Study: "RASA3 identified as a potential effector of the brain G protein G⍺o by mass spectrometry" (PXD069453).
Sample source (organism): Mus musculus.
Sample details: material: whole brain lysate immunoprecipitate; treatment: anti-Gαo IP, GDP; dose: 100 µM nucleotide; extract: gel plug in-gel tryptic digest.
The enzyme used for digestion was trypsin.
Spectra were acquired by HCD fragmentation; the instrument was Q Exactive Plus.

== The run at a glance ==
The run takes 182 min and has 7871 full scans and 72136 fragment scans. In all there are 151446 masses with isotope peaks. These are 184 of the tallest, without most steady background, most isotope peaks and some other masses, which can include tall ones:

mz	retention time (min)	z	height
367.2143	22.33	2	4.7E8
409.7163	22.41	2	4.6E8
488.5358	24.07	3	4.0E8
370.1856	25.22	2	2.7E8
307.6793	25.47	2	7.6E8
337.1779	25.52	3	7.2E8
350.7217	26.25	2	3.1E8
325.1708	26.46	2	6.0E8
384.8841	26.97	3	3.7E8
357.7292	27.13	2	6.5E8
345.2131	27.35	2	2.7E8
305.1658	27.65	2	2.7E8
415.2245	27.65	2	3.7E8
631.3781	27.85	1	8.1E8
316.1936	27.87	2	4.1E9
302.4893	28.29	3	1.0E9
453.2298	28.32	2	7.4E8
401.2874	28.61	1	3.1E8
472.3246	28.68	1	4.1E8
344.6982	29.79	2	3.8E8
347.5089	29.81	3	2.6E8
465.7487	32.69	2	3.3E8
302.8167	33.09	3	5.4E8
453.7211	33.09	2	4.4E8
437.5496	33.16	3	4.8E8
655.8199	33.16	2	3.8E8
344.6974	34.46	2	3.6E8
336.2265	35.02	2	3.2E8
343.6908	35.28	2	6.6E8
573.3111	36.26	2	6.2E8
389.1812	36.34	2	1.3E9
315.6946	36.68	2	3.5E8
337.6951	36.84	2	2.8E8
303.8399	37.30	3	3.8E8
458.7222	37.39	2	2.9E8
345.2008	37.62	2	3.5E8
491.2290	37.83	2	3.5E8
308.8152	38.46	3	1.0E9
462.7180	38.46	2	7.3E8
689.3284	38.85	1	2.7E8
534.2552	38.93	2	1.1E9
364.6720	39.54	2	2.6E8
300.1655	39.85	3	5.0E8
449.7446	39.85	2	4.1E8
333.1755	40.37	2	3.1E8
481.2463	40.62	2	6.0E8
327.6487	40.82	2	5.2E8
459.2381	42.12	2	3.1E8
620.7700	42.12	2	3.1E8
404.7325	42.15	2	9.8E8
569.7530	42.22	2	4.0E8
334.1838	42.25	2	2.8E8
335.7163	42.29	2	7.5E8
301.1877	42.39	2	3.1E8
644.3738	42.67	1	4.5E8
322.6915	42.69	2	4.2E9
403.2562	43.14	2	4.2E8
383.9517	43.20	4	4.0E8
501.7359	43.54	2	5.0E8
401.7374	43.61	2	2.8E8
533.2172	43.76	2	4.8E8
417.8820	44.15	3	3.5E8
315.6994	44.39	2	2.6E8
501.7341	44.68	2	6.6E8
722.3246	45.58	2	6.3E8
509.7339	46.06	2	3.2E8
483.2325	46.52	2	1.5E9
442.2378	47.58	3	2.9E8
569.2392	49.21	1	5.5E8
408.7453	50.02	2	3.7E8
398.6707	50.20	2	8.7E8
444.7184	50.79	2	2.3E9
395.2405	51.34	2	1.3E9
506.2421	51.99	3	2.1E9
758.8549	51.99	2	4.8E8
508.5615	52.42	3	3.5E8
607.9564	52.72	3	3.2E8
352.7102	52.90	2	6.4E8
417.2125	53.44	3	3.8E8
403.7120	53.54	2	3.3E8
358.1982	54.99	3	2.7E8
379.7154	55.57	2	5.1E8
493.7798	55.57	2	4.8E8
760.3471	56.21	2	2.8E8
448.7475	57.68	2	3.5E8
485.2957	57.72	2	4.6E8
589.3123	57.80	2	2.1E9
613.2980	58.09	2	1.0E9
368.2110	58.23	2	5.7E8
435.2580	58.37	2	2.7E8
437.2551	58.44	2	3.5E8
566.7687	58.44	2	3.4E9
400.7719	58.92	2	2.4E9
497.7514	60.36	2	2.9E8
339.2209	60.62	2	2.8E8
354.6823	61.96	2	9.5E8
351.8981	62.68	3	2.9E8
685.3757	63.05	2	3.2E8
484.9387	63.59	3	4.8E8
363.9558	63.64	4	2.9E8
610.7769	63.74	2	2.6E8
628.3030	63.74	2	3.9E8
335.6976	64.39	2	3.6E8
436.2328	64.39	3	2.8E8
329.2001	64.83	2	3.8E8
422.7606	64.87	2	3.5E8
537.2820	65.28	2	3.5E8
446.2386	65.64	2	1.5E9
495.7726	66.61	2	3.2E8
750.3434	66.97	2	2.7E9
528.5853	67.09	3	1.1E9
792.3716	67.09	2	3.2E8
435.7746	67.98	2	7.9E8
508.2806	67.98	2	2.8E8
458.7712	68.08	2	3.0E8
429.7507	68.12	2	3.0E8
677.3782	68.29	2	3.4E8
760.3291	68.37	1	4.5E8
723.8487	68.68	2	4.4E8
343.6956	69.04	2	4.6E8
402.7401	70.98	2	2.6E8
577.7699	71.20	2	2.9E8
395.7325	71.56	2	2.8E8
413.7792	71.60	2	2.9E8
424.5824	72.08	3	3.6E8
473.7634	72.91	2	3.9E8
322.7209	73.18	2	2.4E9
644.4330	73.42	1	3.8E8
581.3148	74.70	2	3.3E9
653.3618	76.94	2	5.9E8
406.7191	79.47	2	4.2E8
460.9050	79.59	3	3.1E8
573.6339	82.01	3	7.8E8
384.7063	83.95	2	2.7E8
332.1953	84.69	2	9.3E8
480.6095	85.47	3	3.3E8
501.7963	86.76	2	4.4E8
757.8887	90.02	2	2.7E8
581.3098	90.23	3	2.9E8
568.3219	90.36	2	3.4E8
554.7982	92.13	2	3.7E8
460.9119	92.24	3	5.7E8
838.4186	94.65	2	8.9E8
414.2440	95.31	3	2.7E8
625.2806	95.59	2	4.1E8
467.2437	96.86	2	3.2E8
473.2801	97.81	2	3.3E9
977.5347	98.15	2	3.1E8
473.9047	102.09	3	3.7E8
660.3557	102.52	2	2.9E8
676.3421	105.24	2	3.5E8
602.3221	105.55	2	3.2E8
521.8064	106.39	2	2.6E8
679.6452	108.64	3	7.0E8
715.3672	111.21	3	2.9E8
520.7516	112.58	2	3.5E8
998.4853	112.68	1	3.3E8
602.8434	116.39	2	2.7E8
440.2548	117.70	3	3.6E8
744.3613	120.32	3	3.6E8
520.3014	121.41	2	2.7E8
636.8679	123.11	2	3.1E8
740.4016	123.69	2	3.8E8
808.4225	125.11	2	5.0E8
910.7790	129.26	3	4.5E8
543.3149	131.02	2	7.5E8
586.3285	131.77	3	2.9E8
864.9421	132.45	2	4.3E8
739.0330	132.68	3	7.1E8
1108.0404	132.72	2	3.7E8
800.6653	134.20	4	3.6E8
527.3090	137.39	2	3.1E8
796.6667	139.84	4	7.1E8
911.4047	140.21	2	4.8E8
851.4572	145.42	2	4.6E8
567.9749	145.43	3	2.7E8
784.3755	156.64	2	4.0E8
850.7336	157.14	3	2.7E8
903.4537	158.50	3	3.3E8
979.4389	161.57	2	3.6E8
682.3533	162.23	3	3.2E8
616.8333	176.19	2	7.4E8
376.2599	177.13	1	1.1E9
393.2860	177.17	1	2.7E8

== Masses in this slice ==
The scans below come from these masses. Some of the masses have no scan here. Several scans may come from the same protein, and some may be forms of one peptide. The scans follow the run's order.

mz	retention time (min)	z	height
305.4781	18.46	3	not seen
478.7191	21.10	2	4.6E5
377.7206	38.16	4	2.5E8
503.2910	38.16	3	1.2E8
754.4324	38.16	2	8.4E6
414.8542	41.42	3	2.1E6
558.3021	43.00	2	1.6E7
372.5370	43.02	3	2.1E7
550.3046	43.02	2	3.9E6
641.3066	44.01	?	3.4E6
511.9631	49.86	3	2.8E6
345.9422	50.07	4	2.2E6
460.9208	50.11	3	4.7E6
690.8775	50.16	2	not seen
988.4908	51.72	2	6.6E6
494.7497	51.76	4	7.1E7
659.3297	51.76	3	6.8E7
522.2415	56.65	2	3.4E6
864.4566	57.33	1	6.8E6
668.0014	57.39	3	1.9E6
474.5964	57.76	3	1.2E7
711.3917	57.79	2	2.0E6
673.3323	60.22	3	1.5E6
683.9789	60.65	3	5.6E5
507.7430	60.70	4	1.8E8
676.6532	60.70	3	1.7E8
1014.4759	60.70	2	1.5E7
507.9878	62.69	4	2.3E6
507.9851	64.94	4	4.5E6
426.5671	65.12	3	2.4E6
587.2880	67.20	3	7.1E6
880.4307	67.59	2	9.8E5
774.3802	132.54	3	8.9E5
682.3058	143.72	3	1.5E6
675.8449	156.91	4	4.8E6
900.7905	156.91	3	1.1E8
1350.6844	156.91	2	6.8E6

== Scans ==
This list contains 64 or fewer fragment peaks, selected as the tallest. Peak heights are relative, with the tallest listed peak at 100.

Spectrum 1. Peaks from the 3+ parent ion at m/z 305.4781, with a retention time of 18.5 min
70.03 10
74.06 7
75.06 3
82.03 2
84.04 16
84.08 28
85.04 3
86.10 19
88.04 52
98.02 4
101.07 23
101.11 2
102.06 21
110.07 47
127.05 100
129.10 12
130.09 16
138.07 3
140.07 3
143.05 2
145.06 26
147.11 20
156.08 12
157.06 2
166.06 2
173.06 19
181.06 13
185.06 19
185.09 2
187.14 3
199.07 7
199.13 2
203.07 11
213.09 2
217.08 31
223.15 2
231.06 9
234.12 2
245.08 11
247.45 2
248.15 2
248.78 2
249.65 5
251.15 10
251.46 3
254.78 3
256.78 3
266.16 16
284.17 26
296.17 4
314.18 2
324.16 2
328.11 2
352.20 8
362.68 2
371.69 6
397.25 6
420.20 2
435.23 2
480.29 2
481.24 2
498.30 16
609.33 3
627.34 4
Top hit: GDDETLHK (0.99)
Protein: Myosin-10 (Myh10, Q61879)
Peaks accounted for:
ion	m/z
y1	147.11
y1++	74.06
y2	284.17
y3	397.25
y3++	199.13
y4	498.30
y4++	249.65
y5	627.34
y5++	314.18
y6++	371.69
b2	173.06
y1-H2O	129.10
y1-NH3	130.09
y2-H2O	266.16
y4-H2O	480.29
y5-H2O	609.33
y6-H2O++	362.68
y7-H2O++	420.20
a2	145.06
int. TLH	352.20
int. ETLH	481.24
immonium E-H2O	84.04
immonium K-NH3	84.08
immonium L/I	86.10
immonium D	88.04
immonium K	101.11
immonium E	102.06
immonium H	110.07

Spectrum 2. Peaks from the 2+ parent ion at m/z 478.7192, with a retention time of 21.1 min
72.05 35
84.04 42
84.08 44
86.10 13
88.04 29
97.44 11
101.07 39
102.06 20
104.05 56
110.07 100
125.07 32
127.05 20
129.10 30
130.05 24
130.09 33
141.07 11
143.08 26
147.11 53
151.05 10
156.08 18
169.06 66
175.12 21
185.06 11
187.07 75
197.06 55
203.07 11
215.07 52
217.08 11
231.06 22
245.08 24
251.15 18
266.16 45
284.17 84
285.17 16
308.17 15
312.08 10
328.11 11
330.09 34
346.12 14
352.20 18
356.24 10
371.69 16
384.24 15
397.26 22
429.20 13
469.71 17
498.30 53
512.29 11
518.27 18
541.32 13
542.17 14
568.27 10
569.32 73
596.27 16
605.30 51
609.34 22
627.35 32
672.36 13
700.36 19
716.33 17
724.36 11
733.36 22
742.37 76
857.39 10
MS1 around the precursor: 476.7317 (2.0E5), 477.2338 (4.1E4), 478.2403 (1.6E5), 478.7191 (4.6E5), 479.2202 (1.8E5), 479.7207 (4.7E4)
Compared with scan 1, this peptide measures about 42.01 Da heavier. Shared peaks include scan 1's y1, y2, y3, y4, y5 and y6++. Moved by the same mass: that scan's b2 to 215.07.
Top hit: [+42.0106]-GDDETLHK (0.85); or none of these (0.15)
Protein: Myosin-10 (Myh10, Q61879)
Peaks accounted for:
ion	m/z
y1	147.11
y2	284.17
y3	397.26
y4	498.30
y5	627.35
y6	742.37
y6++	371.69
y7	857.39
y7++	429.20
b2	215.07
b3	330.09
y1-H2O	129.10
y1-NH3	130.09
y2-H2O	266.16
y5-H2O	609.34
y6-H2O	724.36
b2-H2O	197.06
b3-H2O	312.08
b5-H2O	542.17
a1	72.05
a2	187.07
precursor-H2O++	469.71
int. DD-CO	203.07
int. DE-CO	217.08
int. DD	231.06
int. DE	245.08
int. LH	251.15
int. DET-H2O	328.11
int. DET	346.12
int. TLH	352.20
immonium E-H2O	84.04
immonium K-NH3	84.08
immonium L/I	86.10
immonium D	88.04
immonium E	102.06
immonium H	110.07

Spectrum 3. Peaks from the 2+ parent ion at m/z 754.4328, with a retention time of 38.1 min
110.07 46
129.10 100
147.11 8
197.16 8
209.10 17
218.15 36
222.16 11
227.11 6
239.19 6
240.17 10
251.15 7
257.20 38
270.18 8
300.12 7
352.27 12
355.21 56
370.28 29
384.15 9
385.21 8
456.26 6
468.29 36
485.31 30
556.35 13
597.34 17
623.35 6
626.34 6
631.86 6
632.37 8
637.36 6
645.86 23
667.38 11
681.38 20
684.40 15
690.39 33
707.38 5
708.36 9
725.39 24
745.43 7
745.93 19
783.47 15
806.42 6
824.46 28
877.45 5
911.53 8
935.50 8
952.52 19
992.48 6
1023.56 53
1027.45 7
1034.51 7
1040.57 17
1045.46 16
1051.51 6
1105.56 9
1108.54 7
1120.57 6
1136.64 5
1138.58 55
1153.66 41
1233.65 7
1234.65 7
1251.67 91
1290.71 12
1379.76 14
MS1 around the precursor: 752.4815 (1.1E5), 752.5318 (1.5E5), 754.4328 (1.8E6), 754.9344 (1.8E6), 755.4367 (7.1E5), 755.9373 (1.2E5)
Top hit: KKLDAQVQELHAK (0.99)
Protein: Myosin-10 (Myh10, Q61879)
Peaks accounted for:
ion	m/z
y1	147.11
y2	218.15
y3	355.21
y4	468.29
y5	597.34
y6	725.39
y7	824.46
y8	952.52
y9	1023.56
y10	1138.58
y11	1251.67
y11++	626.34
y12	1379.76
y12++	690.39
b2	257.20
b3	370.28
b4	485.31
b5	556.35
b6	684.40
b7	783.47
b8	911.53
b9	1040.57
b10	1153.66
b11	1290.71
b11++	645.86
b12++	681.38
y1-H2O	129.10
y6-H2O	707.38
y6-NH3	708.36
y8-NH3	935.50
y10-H2O	1120.57
y11-H2O	1233.65
y11-NH3	1234.65
b2-H2O	239.19
b2-NH3	240.17
b3-H2O	352.27
b6-NH3	667.38
b10-NH3	1136.64
precursor-H2O++	745.43
int. HA	209.10
int. LH	251.15
immonium H	110.07

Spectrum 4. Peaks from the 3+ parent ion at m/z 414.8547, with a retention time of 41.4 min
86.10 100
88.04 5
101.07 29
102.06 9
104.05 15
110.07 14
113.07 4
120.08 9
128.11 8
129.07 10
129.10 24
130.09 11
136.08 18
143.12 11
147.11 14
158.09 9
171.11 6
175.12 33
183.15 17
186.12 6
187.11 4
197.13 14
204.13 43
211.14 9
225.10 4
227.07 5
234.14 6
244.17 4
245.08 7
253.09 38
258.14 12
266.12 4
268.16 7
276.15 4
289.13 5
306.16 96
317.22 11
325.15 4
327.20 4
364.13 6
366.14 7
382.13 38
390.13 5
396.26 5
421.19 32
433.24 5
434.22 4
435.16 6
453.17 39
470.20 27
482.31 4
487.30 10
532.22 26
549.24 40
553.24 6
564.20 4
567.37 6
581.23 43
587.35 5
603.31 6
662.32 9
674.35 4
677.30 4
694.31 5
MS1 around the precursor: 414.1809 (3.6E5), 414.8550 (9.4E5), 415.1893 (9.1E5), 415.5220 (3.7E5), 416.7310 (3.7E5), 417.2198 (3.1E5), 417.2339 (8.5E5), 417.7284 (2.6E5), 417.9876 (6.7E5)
Top hit: N[+0.9840]HEAQIQDMR (0.98)
Protein: Myosin-10 (Myh10, Q61879)
Peaks accounted for:
ion	m/z
y1	175.12
y2	306.16
y3	421.19
y4	549.24
y5	662.32
b2	253.09
b3	382.13
b4	453.17
b5	581.23
b6	694.31
y1-NH3	158.09
y2-NH3	289.13
y4-NH3	532.22
y4-H2O++	266.12
b3-H2O	364.13
b4-H2O	435.16
b5-NH3	564.20
a1	88.04
a2	225.10
immonium L/I	86.10
immonium Q	101.07
immonium E	102.06
immonium M	104.05
immonium H	110.07

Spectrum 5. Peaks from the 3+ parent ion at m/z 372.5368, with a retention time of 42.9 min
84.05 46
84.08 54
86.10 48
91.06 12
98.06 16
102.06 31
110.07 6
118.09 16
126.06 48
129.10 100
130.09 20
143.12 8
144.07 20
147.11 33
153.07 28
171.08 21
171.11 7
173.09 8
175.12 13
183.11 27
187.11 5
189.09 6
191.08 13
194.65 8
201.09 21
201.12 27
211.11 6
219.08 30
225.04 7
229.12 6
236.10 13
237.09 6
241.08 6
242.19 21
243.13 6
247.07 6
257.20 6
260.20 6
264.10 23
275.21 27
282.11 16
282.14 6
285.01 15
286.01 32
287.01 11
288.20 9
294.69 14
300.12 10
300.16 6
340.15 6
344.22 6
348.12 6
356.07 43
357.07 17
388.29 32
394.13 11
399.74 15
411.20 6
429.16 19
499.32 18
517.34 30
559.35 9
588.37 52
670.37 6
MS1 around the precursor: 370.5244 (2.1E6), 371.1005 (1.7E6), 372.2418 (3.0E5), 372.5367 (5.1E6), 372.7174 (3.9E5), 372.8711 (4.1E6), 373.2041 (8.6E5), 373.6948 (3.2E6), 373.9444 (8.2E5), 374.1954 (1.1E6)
Top hit: [+42.0106]-EQEVAELKK (0.90)
Protein: Myosin-10 (Myh10, Q61879)
Peaks accounted for:
ion	m/z
y1	147.11
y2	275.21
y3	388.29
y3++	194.65
y4	517.34
y5	588.37
y5++	294.69
y6++	344.22
b2	300.12
b3	429.16
y1-H2O	129.10
y1-NH3	130.09
y2-H2O	257.20
y4-H2O	499.32
y7-H2O++	399.74
b2-H2O	282.11
a1	144.07
int. EVA-H2O	282.14
int. EVA	300.16
immonium E-H2O	84.05
immonium K-NH3	84.08
immonium L/I	86.10
immonium E	102.06

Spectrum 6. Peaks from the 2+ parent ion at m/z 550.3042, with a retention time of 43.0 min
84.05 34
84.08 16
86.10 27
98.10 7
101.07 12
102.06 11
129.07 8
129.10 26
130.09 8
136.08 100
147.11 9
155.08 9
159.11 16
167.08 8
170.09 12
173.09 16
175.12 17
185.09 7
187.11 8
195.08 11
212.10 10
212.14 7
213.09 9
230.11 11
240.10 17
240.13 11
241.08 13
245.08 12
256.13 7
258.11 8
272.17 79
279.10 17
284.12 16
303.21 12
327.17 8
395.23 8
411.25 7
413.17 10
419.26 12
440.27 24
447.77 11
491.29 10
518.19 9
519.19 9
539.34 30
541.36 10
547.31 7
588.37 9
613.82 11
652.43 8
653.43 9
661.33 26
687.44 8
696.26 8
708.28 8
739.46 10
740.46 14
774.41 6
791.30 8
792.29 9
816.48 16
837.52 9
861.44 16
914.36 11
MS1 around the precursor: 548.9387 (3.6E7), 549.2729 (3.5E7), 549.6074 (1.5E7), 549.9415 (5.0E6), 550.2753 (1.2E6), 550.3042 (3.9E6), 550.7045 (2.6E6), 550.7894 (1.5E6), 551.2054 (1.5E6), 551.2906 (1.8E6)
Top hit: [+26.0157]-EQEVAELKK (0.35); or none of these (0.65)
Protein: Myosin-10 (Myh10, Q61879), if the peptide is right
Peaks accounted for:
ion	m/z
y1	147.11
y5	588.37
y6	687.44
y7	816.48
b2	284.12
b3	413.17
y1-H2O	129.10
y1-NH3	130.09
a2	256.13
immonium E-H2O	84.05
immonium K-NH3	84.08
immonium L/I	86.10
immonium Q	101.07
immonium E	102.06

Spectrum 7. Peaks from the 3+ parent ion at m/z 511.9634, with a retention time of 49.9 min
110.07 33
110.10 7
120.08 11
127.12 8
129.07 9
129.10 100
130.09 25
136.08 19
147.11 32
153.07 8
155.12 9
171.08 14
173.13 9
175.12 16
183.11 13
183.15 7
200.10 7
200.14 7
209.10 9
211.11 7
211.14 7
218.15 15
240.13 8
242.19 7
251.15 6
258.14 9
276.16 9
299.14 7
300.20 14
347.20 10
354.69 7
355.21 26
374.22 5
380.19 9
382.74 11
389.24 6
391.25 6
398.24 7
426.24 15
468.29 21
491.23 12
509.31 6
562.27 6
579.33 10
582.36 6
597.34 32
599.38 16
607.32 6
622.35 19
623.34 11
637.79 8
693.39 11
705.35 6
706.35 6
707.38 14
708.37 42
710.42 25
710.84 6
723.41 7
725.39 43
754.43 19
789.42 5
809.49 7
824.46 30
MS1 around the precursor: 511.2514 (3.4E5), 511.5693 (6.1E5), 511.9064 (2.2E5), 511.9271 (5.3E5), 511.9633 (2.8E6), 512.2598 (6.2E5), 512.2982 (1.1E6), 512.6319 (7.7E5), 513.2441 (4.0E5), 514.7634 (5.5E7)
Relative to scan 3, this peptide measures about 26.02 Da heavier. Shared peaks include that scan's y1, y2, y3, y4, y5, y6 and y7. Shifted by that mass: scan 3's b5 to 582.36, b6 to 710.42, b7 to 809.49.
Top hit: [+26.0157]-KKLDAQVQELHAK (0.75); or none of these (0.25)
Protein: Myosin-10 (Myh10, Q61879), if the peptide is right
Peaks accounted for:
ion	m/z
y1	147.11
y2	218.15
y3	355.21
y4	468.29
y5	597.34
y6	725.39
y7	824.46
b1	155.12
b5	582.36
b6	710.42
b7	809.49
y1-H2O	129.10
y1-NH3	130.09
y2-H2O	200.14
y5-H2O	579.33
y6-H2O	707.38
y6-NH3	708.37
y6-NH3++	354.69
b6-NH3	693.39
b6-NH3++	347.20
a1	127.12
int. AQ	200.10
int. HA	209.10
int. KL	242.19
int. LH	251.15
int. ELH	380.19
immonium H	110.07

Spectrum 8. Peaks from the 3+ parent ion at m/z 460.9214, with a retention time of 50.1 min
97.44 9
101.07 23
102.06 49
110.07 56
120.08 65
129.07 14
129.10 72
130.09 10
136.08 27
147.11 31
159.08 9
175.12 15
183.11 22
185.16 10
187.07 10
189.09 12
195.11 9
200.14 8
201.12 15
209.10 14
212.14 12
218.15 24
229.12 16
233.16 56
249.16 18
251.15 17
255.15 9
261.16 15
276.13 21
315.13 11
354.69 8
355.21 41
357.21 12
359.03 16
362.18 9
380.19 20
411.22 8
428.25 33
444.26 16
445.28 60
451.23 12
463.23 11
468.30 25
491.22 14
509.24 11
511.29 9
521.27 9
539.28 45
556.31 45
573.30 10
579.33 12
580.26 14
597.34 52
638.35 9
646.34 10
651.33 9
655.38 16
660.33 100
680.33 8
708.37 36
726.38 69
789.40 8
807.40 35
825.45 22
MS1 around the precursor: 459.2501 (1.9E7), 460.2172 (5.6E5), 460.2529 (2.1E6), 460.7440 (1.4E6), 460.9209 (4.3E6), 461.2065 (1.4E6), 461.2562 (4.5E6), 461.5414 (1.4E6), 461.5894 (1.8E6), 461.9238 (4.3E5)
Compared with scan 3, the neutral mass is about 127.11 Da lighter. Recurring here: that scan's y1, y2, y3, y4 and y5.
Top hit: KLDAQVQ[+0.9840]ELHAK (0.99)
Protein: Myosin-10 (Myh10, Q61879)
Peaks accounted for:
ion	m/z
y1	147.11
y2	218.15
y3	355.21
y4	468.30
y5	597.34
y6	726.38
y7	825.45
b3	357.21
b4	428.25
b5	556.31
b6	655.38
y1-H2O	129.10
y1-NH3	130.09
y2-H2O	200.14
y2-NH3	201.12
y5-H2O	579.33
y6-H2O	708.37
y6-H2O++	354.69
b4-NH3	411.22
b5-NH3	539.28
b6-NH3	638.35
b10-H2O++	573.30
int. DAQ	315.13
int. ELH-H2O	362.18
int. ELH	380.19
int. ELHA	451.23
int. Q[+0.9840]ELH	509.24
immonium Q	101.07
immonium E	102.06
immonium H	110.07

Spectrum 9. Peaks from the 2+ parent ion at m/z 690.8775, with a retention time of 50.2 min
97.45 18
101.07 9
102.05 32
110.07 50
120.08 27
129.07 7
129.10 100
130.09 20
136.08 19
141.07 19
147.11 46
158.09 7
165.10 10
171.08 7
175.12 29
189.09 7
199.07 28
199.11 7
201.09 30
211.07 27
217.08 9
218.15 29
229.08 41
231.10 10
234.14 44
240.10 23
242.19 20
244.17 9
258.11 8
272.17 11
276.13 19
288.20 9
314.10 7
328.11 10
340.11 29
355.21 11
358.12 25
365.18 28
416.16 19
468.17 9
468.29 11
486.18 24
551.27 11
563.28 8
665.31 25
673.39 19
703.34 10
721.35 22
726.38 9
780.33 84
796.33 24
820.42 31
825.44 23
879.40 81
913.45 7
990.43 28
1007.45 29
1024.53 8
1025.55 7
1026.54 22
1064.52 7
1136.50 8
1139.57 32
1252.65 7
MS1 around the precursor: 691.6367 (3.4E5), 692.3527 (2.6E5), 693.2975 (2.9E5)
Same neutral mass as scan 8, at another charge and at about the same time. Recurring here: that scan's y1, y2, y3, y4, y6 and y7.
Top hit: KLDAQVQ[+0.9840]ELHAK (0.98)
Protein: Myosin-10 (Myh10, Q61879)
Peaks accounted for:
ion	m/z
y1	147.11
y2	218.15
y3	355.21
y4	468.29
y6	726.38
y7	825.44
y9	1024.53
y10	1139.57
y11	1252.65
b2	242.19
b8	913.45
b9	1026.54
y1-H2O	129.10
y1-NH3	130.09
immonium Q	101.07
immonium E	102.05
immonium H	110.07

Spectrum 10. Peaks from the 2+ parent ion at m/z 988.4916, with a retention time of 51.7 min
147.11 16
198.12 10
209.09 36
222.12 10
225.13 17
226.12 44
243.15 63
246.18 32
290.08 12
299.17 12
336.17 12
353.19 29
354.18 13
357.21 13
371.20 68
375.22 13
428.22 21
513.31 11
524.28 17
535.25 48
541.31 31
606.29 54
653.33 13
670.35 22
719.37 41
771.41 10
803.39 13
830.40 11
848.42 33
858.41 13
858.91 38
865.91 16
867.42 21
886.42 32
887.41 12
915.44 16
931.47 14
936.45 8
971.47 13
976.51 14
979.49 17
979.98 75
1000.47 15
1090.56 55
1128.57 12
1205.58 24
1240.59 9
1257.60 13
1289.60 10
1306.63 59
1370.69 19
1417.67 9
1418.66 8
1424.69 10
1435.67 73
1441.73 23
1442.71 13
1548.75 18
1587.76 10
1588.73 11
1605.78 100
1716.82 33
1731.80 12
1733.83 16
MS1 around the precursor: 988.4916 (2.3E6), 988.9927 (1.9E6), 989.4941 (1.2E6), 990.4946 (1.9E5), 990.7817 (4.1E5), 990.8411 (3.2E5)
Top hit: NKQGLETDNKELAC[+57.0215]EVK (0.99)
Protein: Myosin-10 (Myh10, Q61879)
Peaks accounted for:
ion	m/z
y1	147.11
y2	246.18
y3	375.22
y4	535.25
y5	606.29
y6	719.37
y7	848.42
y8	976.51
y9	1090.56
y10	1205.58
y11	1306.63
y12	1435.67
y13	1548.75
y14	1605.78
y14++	803.39
y15	1733.83
y15++	867.42
y16++	931.47
b2	243.15
b3	371.20
b4	428.22
b5	541.31
b6	670.35
b7	771.41
b8	886.42
b9	1000.47
b10	1128.57
b11	1257.60
b12	1370.69
b13	1441.73
b15++	865.91
b16++	915.44
y3-H2O	357.21
y7-H2O	830.40
y11-NH3	1289.60
y12-H2O	1417.67
y12-NH3	1418.66
y14-H2O	1587.76
y15-NH3	1716.82
y15-H2O++	858.41
y15-NH3++	858.91
b2-H2O	225.13
b2-NH3	226.12
b3-H2O	353.19
b3-NH3	354.18
b5-NH3	524.28
b6-NH3	653.33
b11-NH3	1240.59
b13-NH3	1424.69
a5	513.31
precursor-H2O++	979.49
precursor-NH3++	979.98
int. C[+57.0215]E	290.08
int. QGL	299.17

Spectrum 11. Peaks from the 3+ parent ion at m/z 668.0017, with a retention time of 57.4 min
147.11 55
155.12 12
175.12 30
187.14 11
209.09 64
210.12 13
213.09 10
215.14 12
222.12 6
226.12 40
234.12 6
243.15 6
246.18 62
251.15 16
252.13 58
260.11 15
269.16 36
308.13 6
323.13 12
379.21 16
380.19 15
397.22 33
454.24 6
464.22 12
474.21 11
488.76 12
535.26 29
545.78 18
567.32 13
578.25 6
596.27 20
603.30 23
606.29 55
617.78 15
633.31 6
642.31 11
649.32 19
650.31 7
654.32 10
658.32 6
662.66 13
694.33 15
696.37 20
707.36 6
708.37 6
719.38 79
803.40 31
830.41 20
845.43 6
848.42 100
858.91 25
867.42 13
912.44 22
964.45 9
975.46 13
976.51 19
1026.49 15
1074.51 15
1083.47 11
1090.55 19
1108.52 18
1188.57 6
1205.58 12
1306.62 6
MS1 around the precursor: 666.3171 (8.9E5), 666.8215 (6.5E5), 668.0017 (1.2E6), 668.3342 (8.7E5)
Against scan 10, this peptide measures about 26.01 Da heavier. The peaks in common include that scan's y6, y7, y8, y9, y10, y11, y14++ and y15++. Shifted by that mass: that scan's b2 to 269.16, b3 to 397.22, b4 to 454.24, b5 to 567.32, b6 to 696.37.
Top hit: [+26.0157]-NKQGLETDNKELAC[+57.0215]EVK (0.90)
Protein: Myosin-10 (Myh10, Q61879)
Peaks accounted for:
ion	m/z
y1	147.11
y2	246.18
y4	535.26
y5	606.29
y6	719.38
y7	848.42
y8	976.51
y8++	488.76
y9	1090.55
y9++	545.78
y10	1205.58
y10++	603.30
y11	1306.62
y14++	803.40
y15++	867.42
b2	269.16
b3	397.22
b4	454.24
b5	567.32
b6	696.37
b8	912.44
b9	1026.49
b11++	642.31
y7-H2O	830.41
y15-NH3++	858.91
b2-H2O	251.15
b2-NH3	252.13
b3-H2O	379.21
b3-NH3	380.19
b11-H2O++	633.31
int. NK	243.15

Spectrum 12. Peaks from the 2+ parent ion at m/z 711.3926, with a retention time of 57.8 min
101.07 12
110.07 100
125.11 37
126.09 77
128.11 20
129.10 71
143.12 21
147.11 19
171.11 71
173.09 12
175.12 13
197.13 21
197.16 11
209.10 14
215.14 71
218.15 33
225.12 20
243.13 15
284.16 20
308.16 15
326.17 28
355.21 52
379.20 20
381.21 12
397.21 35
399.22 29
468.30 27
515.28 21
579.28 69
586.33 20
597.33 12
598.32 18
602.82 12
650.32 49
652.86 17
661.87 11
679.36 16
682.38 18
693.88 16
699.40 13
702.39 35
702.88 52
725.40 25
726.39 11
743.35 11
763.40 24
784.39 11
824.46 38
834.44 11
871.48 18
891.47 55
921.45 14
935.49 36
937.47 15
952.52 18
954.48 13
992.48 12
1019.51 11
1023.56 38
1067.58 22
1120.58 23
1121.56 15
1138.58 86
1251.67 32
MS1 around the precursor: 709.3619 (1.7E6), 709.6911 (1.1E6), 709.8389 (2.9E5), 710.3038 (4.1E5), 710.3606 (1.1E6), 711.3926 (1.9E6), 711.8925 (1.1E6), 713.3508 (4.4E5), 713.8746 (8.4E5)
Compared with scan 8, the neutral mass is about 41.03 Da heavier. Recurring here: that scan's y1, y2, y3, y4 and y5.
Top hit: [+42.0106]-KLDAQVQELHAK (0.90)
Protein: Myosin-10 (Myh10, Q61879)
Peaks accounted for:
ion	m/z
y1	147.11
y2	218.15
y3	355.21
y4	468.30
y5	597.33
y6	725.40
y7	824.46
y8	952.52
y9	1023.56
y10	1138.58
y11	1251.67
b1	171.11
b3	399.22
b5	598.32
b8	954.48
b9	1067.58
b10++	602.82
y1-H2O	129.10
y8-NH3	935.49
y10-H2O	1120.58
y10-NH3	1121.56
b3-H2O	381.21
b8-NH3	937.47
a1	143.12
precursor-H2O++	702.39
precursor-NH3++	702.88
int. HA	209.10
int. EL-CO	215.14
int. EL-H2O	225.12
int. EL	243.13
immonium Q	101.07
immonium H	110.07

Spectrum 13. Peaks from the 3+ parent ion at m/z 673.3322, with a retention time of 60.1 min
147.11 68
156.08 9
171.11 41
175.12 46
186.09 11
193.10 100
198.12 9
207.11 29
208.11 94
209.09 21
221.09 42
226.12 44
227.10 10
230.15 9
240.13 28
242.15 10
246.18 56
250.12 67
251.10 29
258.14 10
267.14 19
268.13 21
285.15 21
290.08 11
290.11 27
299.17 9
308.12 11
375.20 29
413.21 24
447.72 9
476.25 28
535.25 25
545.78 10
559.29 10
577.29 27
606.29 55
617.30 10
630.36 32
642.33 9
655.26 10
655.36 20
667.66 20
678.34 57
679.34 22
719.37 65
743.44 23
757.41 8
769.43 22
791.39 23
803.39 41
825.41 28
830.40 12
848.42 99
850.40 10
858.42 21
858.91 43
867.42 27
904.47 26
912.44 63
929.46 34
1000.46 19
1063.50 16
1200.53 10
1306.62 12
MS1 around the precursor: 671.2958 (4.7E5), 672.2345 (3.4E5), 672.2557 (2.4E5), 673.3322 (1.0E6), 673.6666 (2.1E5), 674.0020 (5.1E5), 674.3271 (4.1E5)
Compared with scan 10, this peptide measures about 42.01 Da heavier. Recurring here: scan 10's y2, y4, y5, y6, y7, y11, y14++ and y15++. Shifted by that mass: scan 10's b2 to 285.15, b3 to 413.21.
Top hit: [+42.0106]-NKQGLETDNKELAC[+57.0215]EVK (0.85); or none of these (0.15)
Protein: Myosin-10 (Myh10, Q61879)
Peaks accounted for:
ion	m/z
y1	147.11
y2	246.18
y4	535.25
y4++	268.13
y5	606.29
y6	719.37
y7	848.42
y9++	545.78
y11	1306.62
y14++	803.39
y15++	867.42
b2	285.15
b3	413.21
b3++	207.11
y7-H2O	830.40
y15-H2O++	858.42
y15-NH3++	858.91
b2-H2O	267.14
precursor-NH3+++	667.66
int. QGL	299.17

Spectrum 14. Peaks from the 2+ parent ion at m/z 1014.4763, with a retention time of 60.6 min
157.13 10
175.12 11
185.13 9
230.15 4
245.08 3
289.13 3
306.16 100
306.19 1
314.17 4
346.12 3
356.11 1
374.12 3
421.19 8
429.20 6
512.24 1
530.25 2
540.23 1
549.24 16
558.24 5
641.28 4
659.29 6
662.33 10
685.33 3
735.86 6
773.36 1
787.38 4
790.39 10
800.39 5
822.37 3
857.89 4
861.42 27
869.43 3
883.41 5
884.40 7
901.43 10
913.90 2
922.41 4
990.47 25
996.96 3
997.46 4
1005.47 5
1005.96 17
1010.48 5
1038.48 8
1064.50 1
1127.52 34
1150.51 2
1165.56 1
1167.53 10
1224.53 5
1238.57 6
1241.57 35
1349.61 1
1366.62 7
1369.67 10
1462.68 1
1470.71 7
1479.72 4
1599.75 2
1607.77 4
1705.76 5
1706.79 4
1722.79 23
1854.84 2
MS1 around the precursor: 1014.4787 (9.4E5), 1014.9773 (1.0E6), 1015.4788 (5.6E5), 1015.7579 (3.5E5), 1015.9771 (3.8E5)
Against scan 4, this peptide measures about 785.40 Da heavier. The peaks in common include scan 4's y1, y2, y3, y4 and y5. Moved by the same mass: that scan's b2 to 1038.48 (b9 here), b3 to 1167.53 (b10 here), b4 to 1238.57 (b11 here), b5 to 1366.62 (b12 here), b6 to 1479.72 (b13 here).
Top hit: ALEDETKNHEAQIQDMR (0.99)
Protein: Myosin-10 (Myh10, Q61879)
Peaks accounted for:
ion	m/z
y1	175.12
y2	306.16
y3	421.19
y4	549.24
y5	662.33
y6	790.39
y7	861.42
y8	990.47
y9	1127.52
y10	1241.57
y11	1369.67
y11++	685.33
y12	1470.71
y12++	735.86
y13	1599.75
y13++	800.39
y14++	857.89
y15++	922.41
b2	185.13
b3	314.17
b4	429.20
b5	558.24
b6	659.29
b7	787.38
b8	901.43
b9	1038.48
b10	1167.53
b11	1238.57
b12	1366.62
b13	1479.72
b14	1607.77
b15	1722.79
y2-NH3	289.13
y6-NH3	773.36
y10-NH3	1224.53
y15-NH3++	913.90
b5-H2O	540.23
b6-H2O	641.28
b8-H2O	883.41
b8-NH3	884.40
b10-NH3	1150.51
b13-NH3	1462.68
b15-NH3	1705.76
a2	157.13
a5	530.25
a9	1010.48
precursor-H2O++	1005.47
precursor-NH3++	1005.96
int. TK	230.15
int. ED	245.08
int. DET	346.12
int. EDE-H2O	356.11
int. EDE	374.12

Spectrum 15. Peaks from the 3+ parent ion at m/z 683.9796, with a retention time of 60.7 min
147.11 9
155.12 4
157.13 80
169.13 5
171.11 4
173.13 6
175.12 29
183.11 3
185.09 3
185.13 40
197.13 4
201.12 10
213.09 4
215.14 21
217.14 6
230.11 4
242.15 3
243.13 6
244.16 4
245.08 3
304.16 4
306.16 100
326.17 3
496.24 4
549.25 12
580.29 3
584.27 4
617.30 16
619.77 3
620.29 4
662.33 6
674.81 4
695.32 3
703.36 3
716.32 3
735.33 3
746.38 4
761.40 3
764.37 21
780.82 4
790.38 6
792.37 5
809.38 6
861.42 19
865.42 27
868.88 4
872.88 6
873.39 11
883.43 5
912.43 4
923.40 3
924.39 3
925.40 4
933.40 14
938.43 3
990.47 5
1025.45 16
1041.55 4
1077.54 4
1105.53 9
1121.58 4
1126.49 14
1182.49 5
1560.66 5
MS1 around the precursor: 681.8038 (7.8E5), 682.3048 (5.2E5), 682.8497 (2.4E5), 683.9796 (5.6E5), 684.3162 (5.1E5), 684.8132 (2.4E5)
Compared with scan 14, this peptide measures about 21.98 Da heavier. Recurring here: scan 14's b2, y1, y2, y4, y5, y6, y7 and y8. Moved by the same mass, divided by the ion's charge: scan 14's b8 to 923.40, y14++ to 868.88, y15++ to 933.40.
Top hit: ALEDETKNHEAQIQDMR plus a sodium ion in place of a proton (+21.982 Da), site not determined (0.90)
Protein: Myosin-10 (Myh10, Q61879)
Peaks accounted for:
ion	m/z
y1	175.12
y2	306.16
y4	549.25
y5	662.33
y6	790.38
y7	861.42
y8	990.47
y14++	868.88
y15++	933.40
b2	185.13
b8	923.40
b15++	872.88
y15-H2O++	924.39
a2	157.13
int. LE-CO	215.14
int. QI	242.15
int. LE	243.13

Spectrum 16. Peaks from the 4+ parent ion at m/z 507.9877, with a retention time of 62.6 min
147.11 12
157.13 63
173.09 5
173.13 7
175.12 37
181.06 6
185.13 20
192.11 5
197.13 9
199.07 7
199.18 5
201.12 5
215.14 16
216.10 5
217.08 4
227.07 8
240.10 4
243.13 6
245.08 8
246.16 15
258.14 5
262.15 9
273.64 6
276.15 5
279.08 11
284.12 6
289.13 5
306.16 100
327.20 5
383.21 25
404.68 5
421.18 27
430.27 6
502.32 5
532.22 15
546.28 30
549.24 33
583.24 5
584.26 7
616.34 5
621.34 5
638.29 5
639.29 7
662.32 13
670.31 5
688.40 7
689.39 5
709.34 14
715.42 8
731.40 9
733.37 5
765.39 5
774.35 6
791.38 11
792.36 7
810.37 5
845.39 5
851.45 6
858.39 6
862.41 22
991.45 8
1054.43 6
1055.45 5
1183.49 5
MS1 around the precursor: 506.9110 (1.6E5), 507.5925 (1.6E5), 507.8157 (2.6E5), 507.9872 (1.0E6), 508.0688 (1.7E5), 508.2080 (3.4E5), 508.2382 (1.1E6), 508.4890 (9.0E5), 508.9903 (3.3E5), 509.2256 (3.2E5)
Compared with scan 14, the neutral mass is about 0.98 Da heavier. Shared peaks include scan 14's b2, y1, y2, y3, y4 and y5. Shifted by that mass, divided by the ion's charge: that scan's y6 to 791.38, y7 to 862.41, y8 to 991.45, y14++ to 858.39.
Top hit: ALEDETKNHEAQ[+0.9840]IQDMR (0.99)
Protein: Myosin-10 (Myh10, Q61879)
Peaks accounted for:
ion	m/z
y1	175.12
y2	306.16
y3	421.18
y4	549.24
y5	662.32
y6	791.38
y7	862.41
y8	991.45
y14++	858.39
b2	185.13
b10++	584.26
y2-NH3	289.13
y4-NH3	532.22
y6-NH3	774.35
y7-NH3	845.39
y13-NH3++	792.36
a2	157.13
int. ED-CO	217.08
int. ED-H2O	227.07
int. ED	245.08

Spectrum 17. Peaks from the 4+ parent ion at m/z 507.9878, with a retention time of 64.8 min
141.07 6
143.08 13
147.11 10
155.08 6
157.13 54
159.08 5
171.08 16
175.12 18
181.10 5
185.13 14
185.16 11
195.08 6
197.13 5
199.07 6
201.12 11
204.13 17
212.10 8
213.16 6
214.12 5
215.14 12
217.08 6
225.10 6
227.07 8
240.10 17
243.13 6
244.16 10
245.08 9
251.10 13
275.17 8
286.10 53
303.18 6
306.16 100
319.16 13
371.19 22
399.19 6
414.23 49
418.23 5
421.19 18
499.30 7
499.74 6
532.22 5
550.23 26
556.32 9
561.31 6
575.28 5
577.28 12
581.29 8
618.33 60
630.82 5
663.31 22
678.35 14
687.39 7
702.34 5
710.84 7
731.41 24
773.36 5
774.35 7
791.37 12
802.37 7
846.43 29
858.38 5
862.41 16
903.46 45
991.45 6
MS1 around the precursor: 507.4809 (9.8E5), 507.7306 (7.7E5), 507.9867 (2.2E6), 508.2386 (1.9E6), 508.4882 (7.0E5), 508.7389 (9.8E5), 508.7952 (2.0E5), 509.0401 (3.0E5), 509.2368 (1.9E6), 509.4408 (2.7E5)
The same precursor as scan 16, but 2 min later. A modification may sit on another residue here, which would move the fragments between the two sites. The peaks in common include that scan's b2, y1, y2, y3, y6, y7, y8 and y14++.
Top hit: ALEDETKNHEAQIQ[+0.9840]DMR (0.99)
Protein: Myosin-10 (Myh10, Q61879)
Peaks accounted for:
ion	m/z
y1	175.12
y2	306.16
y3	421.19
y4	550.23
y5	663.31
y6	791.37
y7	862.41
y8	991.45
y14++	858.38
b2	185.13
y4-H2O	532.22
y6-H2O	773.36
y6-NH3	774.35
a2	157.13
int. QIQ[+0.9840]	371.19

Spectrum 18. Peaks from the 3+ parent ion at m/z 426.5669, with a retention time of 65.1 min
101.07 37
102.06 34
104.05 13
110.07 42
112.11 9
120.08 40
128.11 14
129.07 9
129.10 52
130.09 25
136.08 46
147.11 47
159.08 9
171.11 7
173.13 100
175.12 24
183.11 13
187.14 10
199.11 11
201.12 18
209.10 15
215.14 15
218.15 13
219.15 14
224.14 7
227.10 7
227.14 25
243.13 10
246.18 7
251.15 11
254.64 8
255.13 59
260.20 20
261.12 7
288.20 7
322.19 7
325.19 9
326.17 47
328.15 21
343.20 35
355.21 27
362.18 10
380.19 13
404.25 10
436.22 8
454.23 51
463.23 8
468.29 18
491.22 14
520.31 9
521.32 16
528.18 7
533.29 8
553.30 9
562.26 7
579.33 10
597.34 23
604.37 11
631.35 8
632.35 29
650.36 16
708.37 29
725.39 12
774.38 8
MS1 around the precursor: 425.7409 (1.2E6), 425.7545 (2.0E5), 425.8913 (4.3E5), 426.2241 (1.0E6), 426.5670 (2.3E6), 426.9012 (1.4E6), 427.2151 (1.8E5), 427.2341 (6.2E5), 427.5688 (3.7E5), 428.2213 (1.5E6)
Compared with scan 3, this peptide measures about 230.17 Da lighter. Recurring here: that scan's y1, y2, y3, y4, y5 and y6. Moved by the same mass: scan 3's b4 to 255.13 (b2 here), b5 to 326.17 (b3 here), b6 to 454.23 (b4 here), b7 to 553.30 (b5 here).
Top hit: [+26.0157]-LDAQVQELHAK (0.90)
Protein: Myosin-10 (Myh10, Q61879)
Peaks accounted for:
ion	m/z
y1	147.11
y2	218.15
y3	355.21
y4	468.29
y5	597.34
y6	725.39
b2	255.13
b3	326.17
b4	454.23
b5	553.30
y1-H2O	129.10
y1-NH3	130.09
y2-NH3	201.12
y5-H2O	579.33
y6-NH3	708.37
b4-H2O	436.22
a1	112.11
a2	227.14
int. LHA	322.19
int. ELH-H2O	362.18
int. ELH	380.19
immonium Q	101.07
immonium E	102.06
immonium H	110.07

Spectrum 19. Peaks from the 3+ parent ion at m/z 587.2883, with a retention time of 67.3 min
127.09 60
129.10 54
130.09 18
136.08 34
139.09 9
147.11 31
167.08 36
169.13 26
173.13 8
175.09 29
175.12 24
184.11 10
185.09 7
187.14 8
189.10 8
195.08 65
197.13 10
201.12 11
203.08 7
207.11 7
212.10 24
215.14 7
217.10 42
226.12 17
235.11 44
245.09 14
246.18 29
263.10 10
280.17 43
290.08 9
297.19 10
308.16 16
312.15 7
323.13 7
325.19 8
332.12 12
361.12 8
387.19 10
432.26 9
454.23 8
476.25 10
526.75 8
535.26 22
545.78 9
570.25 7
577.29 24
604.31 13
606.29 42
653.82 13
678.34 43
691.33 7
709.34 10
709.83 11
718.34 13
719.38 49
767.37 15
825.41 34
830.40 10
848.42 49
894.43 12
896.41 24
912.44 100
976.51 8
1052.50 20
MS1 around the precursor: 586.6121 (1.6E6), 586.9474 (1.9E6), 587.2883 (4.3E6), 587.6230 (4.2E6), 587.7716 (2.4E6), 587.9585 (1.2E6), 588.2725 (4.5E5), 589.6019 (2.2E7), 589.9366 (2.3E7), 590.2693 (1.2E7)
Against scan 11, this peptide measures about 242.14 Da lighter. Shared peaks include that scan's y1, y2, y4, y5, y6, y7, y8 and y9++. Moved by the same mass: scan 11's b4 to 212.10 (b2 here), b5 to 325.19 (b3 here), b6 to 454.23 (b4 here).
Top hit: [+26.0157]-QGLETDNKELAC[+57.0215]EVK (0.80); or none of these (0.20)
Protein: Myosin-10 (Myh10, Q61879), if the peptide is right
Peaks accounted for:
ion	m/z
y1	147.11
y2	246.18
y4	535.26
y5	606.29
y6	719.38
y7	848.42
y8	976.51
y9++	545.78
y11++	653.82
y12++	718.34
b2	212.10
b3	325.19
b4	454.23
b8	912.44
y1-H2O	129.10
y1-NH3	130.09
y7-H2O	830.40
y12-H2O++	709.34
y12-NH3++	709.83
b2-NH3	195.08
b3-NH3	308.16
b8-H2O	894.43
b11-H2O++	604.31
a1	127.09
a2	184.11
a3	297.19
int. C[+57.0215]E	290.08
int. AC[+57.0215]E	361.12

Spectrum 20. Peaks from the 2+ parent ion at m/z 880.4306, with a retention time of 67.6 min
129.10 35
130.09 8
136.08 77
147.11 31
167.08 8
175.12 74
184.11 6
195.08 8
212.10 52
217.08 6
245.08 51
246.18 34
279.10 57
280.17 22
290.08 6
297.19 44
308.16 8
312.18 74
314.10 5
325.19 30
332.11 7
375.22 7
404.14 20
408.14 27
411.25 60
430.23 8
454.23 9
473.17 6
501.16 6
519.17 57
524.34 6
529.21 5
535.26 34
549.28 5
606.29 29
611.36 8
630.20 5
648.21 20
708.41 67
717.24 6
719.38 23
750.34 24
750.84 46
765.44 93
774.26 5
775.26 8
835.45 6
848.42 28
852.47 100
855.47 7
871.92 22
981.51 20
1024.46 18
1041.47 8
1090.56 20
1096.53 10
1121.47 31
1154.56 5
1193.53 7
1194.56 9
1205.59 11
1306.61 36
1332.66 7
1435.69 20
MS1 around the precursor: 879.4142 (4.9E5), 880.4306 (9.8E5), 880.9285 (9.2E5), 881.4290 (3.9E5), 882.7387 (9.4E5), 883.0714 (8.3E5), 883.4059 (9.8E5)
Compared with scan 11, the neutral mass is about 242.14 Da lighter. Shared peaks include that scan's y1, y2, y4, y5, y6, y7, y9 and y10. Shifted by that mass: scan 11's b4 to 212.10 (b2 here), b5 to 325.19 (b3 here), b6 to 454.23 (b4 here).
Top hit: [+26.0157]-QGLETDNKELAC[+57.0215]EVK (0.85); or none of these (0.15)
Protein: Myosin-10 (Myh10, Q61879)
Peaks accounted for:
ion	m/z
y1	147.11
y2	246.18
y3	375.22
y4	535.26
y5	606.29
y6	719.38
y7	848.42
y9	1090.56
y10	1205.59
y12	1435.69
b2	212.10
b3	325.19
b4	454.23
b9	1041.47
b10	1154.56
y1-H2O	129.10
y1-NH3	130.09
b2-NH3	195.08
b3-NH3	308.16
b9-NH3	1024.46
a2	184.11
a3	297.19
precursor-NH3++	871.92

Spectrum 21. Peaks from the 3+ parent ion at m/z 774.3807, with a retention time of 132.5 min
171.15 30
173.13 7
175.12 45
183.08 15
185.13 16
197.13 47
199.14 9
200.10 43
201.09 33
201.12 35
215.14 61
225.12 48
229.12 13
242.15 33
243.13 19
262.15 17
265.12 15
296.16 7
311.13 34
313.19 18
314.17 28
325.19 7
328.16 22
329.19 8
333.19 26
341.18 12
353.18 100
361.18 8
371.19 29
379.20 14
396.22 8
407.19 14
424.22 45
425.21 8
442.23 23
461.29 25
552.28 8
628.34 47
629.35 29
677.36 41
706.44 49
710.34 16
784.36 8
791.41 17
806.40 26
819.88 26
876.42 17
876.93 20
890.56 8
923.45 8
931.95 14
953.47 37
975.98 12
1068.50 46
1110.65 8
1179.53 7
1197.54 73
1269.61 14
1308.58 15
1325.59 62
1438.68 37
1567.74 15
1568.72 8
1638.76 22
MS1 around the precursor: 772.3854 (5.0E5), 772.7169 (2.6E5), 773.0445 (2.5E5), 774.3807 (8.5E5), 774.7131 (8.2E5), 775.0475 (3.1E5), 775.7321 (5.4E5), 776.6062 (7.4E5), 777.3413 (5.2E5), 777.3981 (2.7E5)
Top hit: ELQAQIAELQEDFESEKASR (0.99)
Protein: Myosin-10 (Myh10, Q61879)
Peaks accounted for:
ion	m/z
y1	175.12
y2	262.15
y3	333.19
y4	461.29
y6	677.36
y7	806.40
y8	953.47
y9	1068.50
y10	1197.54
y11	1325.59
y12	1438.68
y13	1567.74
y13++	784.36
y14	1638.76
y14++	819.88
y15++	876.42
y17++	975.98
b2	243.13
b3	371.19
b4	442.23
y10-H2O	1179.53
y11-NH3	1308.58
y16-NH3++	931.95
b2-H2O	225.12
b3-H2O	353.18
b4-H2O	424.22
b5-H2O	552.28
a2	215.14
int. AE-H2O	183.08
int. IA	185.13
int. QA	200.10
int. AE	201.09
int. LQ	242.15
int. IAE-H2O	296.16
int. LQA	313.19
int. IAE	314.17
int. QAQ	328.16
y15++ isotope	876.93

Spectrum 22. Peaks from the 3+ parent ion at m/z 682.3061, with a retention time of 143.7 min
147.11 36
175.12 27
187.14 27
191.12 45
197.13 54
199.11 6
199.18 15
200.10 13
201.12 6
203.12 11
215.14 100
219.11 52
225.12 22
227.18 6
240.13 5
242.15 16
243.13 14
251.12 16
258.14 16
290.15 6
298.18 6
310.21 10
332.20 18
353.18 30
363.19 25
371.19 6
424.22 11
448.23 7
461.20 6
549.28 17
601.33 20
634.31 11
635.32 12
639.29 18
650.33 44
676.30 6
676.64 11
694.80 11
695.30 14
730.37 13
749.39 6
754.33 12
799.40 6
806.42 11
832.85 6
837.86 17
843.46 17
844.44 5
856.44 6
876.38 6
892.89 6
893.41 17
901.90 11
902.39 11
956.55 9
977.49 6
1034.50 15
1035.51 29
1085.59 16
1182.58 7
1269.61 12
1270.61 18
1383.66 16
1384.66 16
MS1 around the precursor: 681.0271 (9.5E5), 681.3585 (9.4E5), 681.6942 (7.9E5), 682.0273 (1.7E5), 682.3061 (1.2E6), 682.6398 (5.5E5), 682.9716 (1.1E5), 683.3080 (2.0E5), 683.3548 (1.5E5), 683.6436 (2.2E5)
Top hit: ELQAQIAELQEDFESEK + a calcium ion in place of two protons (+37.947 Da) (site open) (0.40); or none of these (0.60)
Protein: Myosin-10 (Myh10, Q61879), if the peptide is right
Peaks accounted for:
ion	m/z
y1	147.11
y3	363.19
y5	639.29
y6	754.33
y14++	837.86
y15++	901.90
b2	243.13
b3	371.19
y2-H2O	258.14
y15-H2O++	892.89
b2-H2O	225.12
b3-H2O	353.18
b4-H2O	424.22
a2	215.14
precursor-H2O+++	676.30
precursor-NH3+++	676.64

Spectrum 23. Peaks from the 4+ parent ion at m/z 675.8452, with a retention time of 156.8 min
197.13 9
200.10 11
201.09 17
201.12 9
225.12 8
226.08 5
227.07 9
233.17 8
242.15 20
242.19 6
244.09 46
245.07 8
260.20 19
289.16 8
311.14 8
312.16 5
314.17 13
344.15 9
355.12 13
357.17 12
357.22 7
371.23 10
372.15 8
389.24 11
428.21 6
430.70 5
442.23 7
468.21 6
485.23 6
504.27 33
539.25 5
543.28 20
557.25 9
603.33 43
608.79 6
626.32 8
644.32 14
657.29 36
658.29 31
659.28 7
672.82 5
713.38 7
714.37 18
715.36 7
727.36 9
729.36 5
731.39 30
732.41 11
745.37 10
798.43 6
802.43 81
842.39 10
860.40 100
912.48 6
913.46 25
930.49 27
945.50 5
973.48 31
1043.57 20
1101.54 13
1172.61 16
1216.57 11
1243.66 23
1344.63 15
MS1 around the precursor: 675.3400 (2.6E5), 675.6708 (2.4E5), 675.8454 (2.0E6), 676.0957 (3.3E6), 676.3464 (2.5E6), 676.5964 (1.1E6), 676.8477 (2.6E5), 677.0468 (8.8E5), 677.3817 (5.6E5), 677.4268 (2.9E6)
Top hit: KLDGETTDLQDQIAELQAQVDELK (0.99)
Protein: Myosin-10 (Myh10, Q61879)
Peaks accounted for:
ion	m/z
y2	260.20
y3	389.24
y4	504.27
y5	603.33
y6	731.39
y7	802.43
y8	930.49
y9	1043.57
y10	1172.61
y11	1243.66
b2	242.19
b5	543.28
b6	644.32
b7	745.37
b8	860.40
b8++	430.70
b9	973.48
b10	1101.54
b11	1216.57
b11++	608.79
b12	1344.63
b12++	672.82
b13++	729.36
y3-H2O	371.23
y6-H2O	713.38
y6-NH3	714.37
y8-H2O	912.48
y8-NH3	913.46
b6-H2O	626.32
b7-H2O	727.36
b8-H2O	842.39
int. QA	200.10
int. AE	201.09
int. DE-H2O	227.07
int. LQ	242.15
int. QD	244.09
int. DE	245.07
int. IAE	314.17
int. VDE	344.15
int. QDQ	372.15
int. DQIA	428.21
int. QIAE	442.23
int. LQDQ	485.23

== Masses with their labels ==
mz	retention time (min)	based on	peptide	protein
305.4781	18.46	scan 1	GDDETLHK	Myh10
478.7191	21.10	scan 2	[+42.0106]-GDDETLHK	Myh10
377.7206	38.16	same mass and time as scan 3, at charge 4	KKLDAQVQELHAK	Myh10
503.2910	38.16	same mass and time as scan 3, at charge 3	KKLDAQVQELHAK	Myh10
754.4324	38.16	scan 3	KKLDAQVQELHAK	Myh10
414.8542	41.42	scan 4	N[+0.9840]HEAQIQDMR	Myh10
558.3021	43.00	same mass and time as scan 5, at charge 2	[+42.0106]-EQEVAELKK	Myh10
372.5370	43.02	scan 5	[+42.0106]-EQEVAELKK	Myh10
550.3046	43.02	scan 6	[+26.0157]-EQEVAELKK (only a guess)	Myh10, if the peptide is right
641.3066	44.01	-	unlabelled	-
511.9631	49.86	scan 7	[+26.0157]-KKLDAQVQELHAK (uncertain)	Myh10, if the peptide is right
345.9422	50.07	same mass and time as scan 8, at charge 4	KLDAQVQ[+0.9840]ELHAK	Myh10
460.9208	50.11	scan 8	KLDAQVQ[+0.9840]ELHAK	Myh10
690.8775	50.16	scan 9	KLDAQVQ[+0.9840]ELHAK	Myh10
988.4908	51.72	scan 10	NKQGLETDNKELAC[+57.0215]EVK	Myh10
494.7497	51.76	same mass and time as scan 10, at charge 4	NKQGLETDNKELAC[+57.0215]EVK	Myh10
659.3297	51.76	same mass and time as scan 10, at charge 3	NKQGLETDNKELAC[+57.0215]EVK	Myh10
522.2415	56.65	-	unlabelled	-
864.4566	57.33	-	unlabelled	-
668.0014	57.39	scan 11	[+26.0157]-NKQGLETDNKELAC[+57.0215]EVK	Myh10
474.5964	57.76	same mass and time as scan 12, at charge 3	[+42.0106]-KLDAQVQELHAK	Myh10
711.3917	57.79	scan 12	[+42.0106]-KLDAQVQELHAK	Myh10
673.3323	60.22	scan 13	[+42.0106]-NKQGLETDNKELAC[+57.0215]EVK	Myh10
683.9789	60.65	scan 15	ALEDETKNHEAQIQDMR with a sodium ion in place of a proton (+21.982 Da); the site is not settled	Myh10
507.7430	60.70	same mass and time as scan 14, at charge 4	ALEDETKNHEAQIQDMR	Myh10
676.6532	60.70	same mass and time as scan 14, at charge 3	ALEDETKNHEAQIQDMR	Myh10
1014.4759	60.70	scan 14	ALEDETKNHEAQIQDMR	Myh10
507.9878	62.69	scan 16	ALEDETKNHEAQ[+0.9840]IQDMR	Myh10
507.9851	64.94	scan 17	ALEDETKNHEAQIQ[+0.9840]DMR	Myh10
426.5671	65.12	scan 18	[+26.0157]-LDAQVQELHAK	Myh10
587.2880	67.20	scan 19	[+26.0157]-QGLETDNKELAC[+57.0215]EVK (uncertain)	Myh10, if the peptide is right
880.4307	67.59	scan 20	[+26.0157]-QGLETDNKELAC[+57.0215]EVK	Myh10
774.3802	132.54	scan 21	ELQAQIAELQEDFESEKASR	Myh10
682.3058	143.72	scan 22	ELQAQIAELQEDFESEK, carrying a calcium ion in place of two protons (+37.947 Da) at an undetermined site (only a guess)	Myh10, if the peptide is right
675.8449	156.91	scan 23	KLDGETTDLQDQIAELQAQVDELK	Myh10
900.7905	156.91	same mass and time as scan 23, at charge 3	KLDGETTDLQDQIAELQAQVDELK	Myh10
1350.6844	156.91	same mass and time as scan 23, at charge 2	KLDGETTDLQDQIAELQAQVDELK	Myh10

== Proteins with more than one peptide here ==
- Scans 1, 2, 3, 4, 5, 8, 9, 10, 11, 12, 13, 14, 15, 16, 17, 18, 20, 21 and 23: 11 peptides of Myosin-10 (Myh10, Q61879). These scans cover residues 1059-1082, 1099-1106, 1115-1134, 1173-1198, 1225-1241 and 1255-1267 of its 1976 residues. Scans 6, 7, 19 and 22 may belong here too.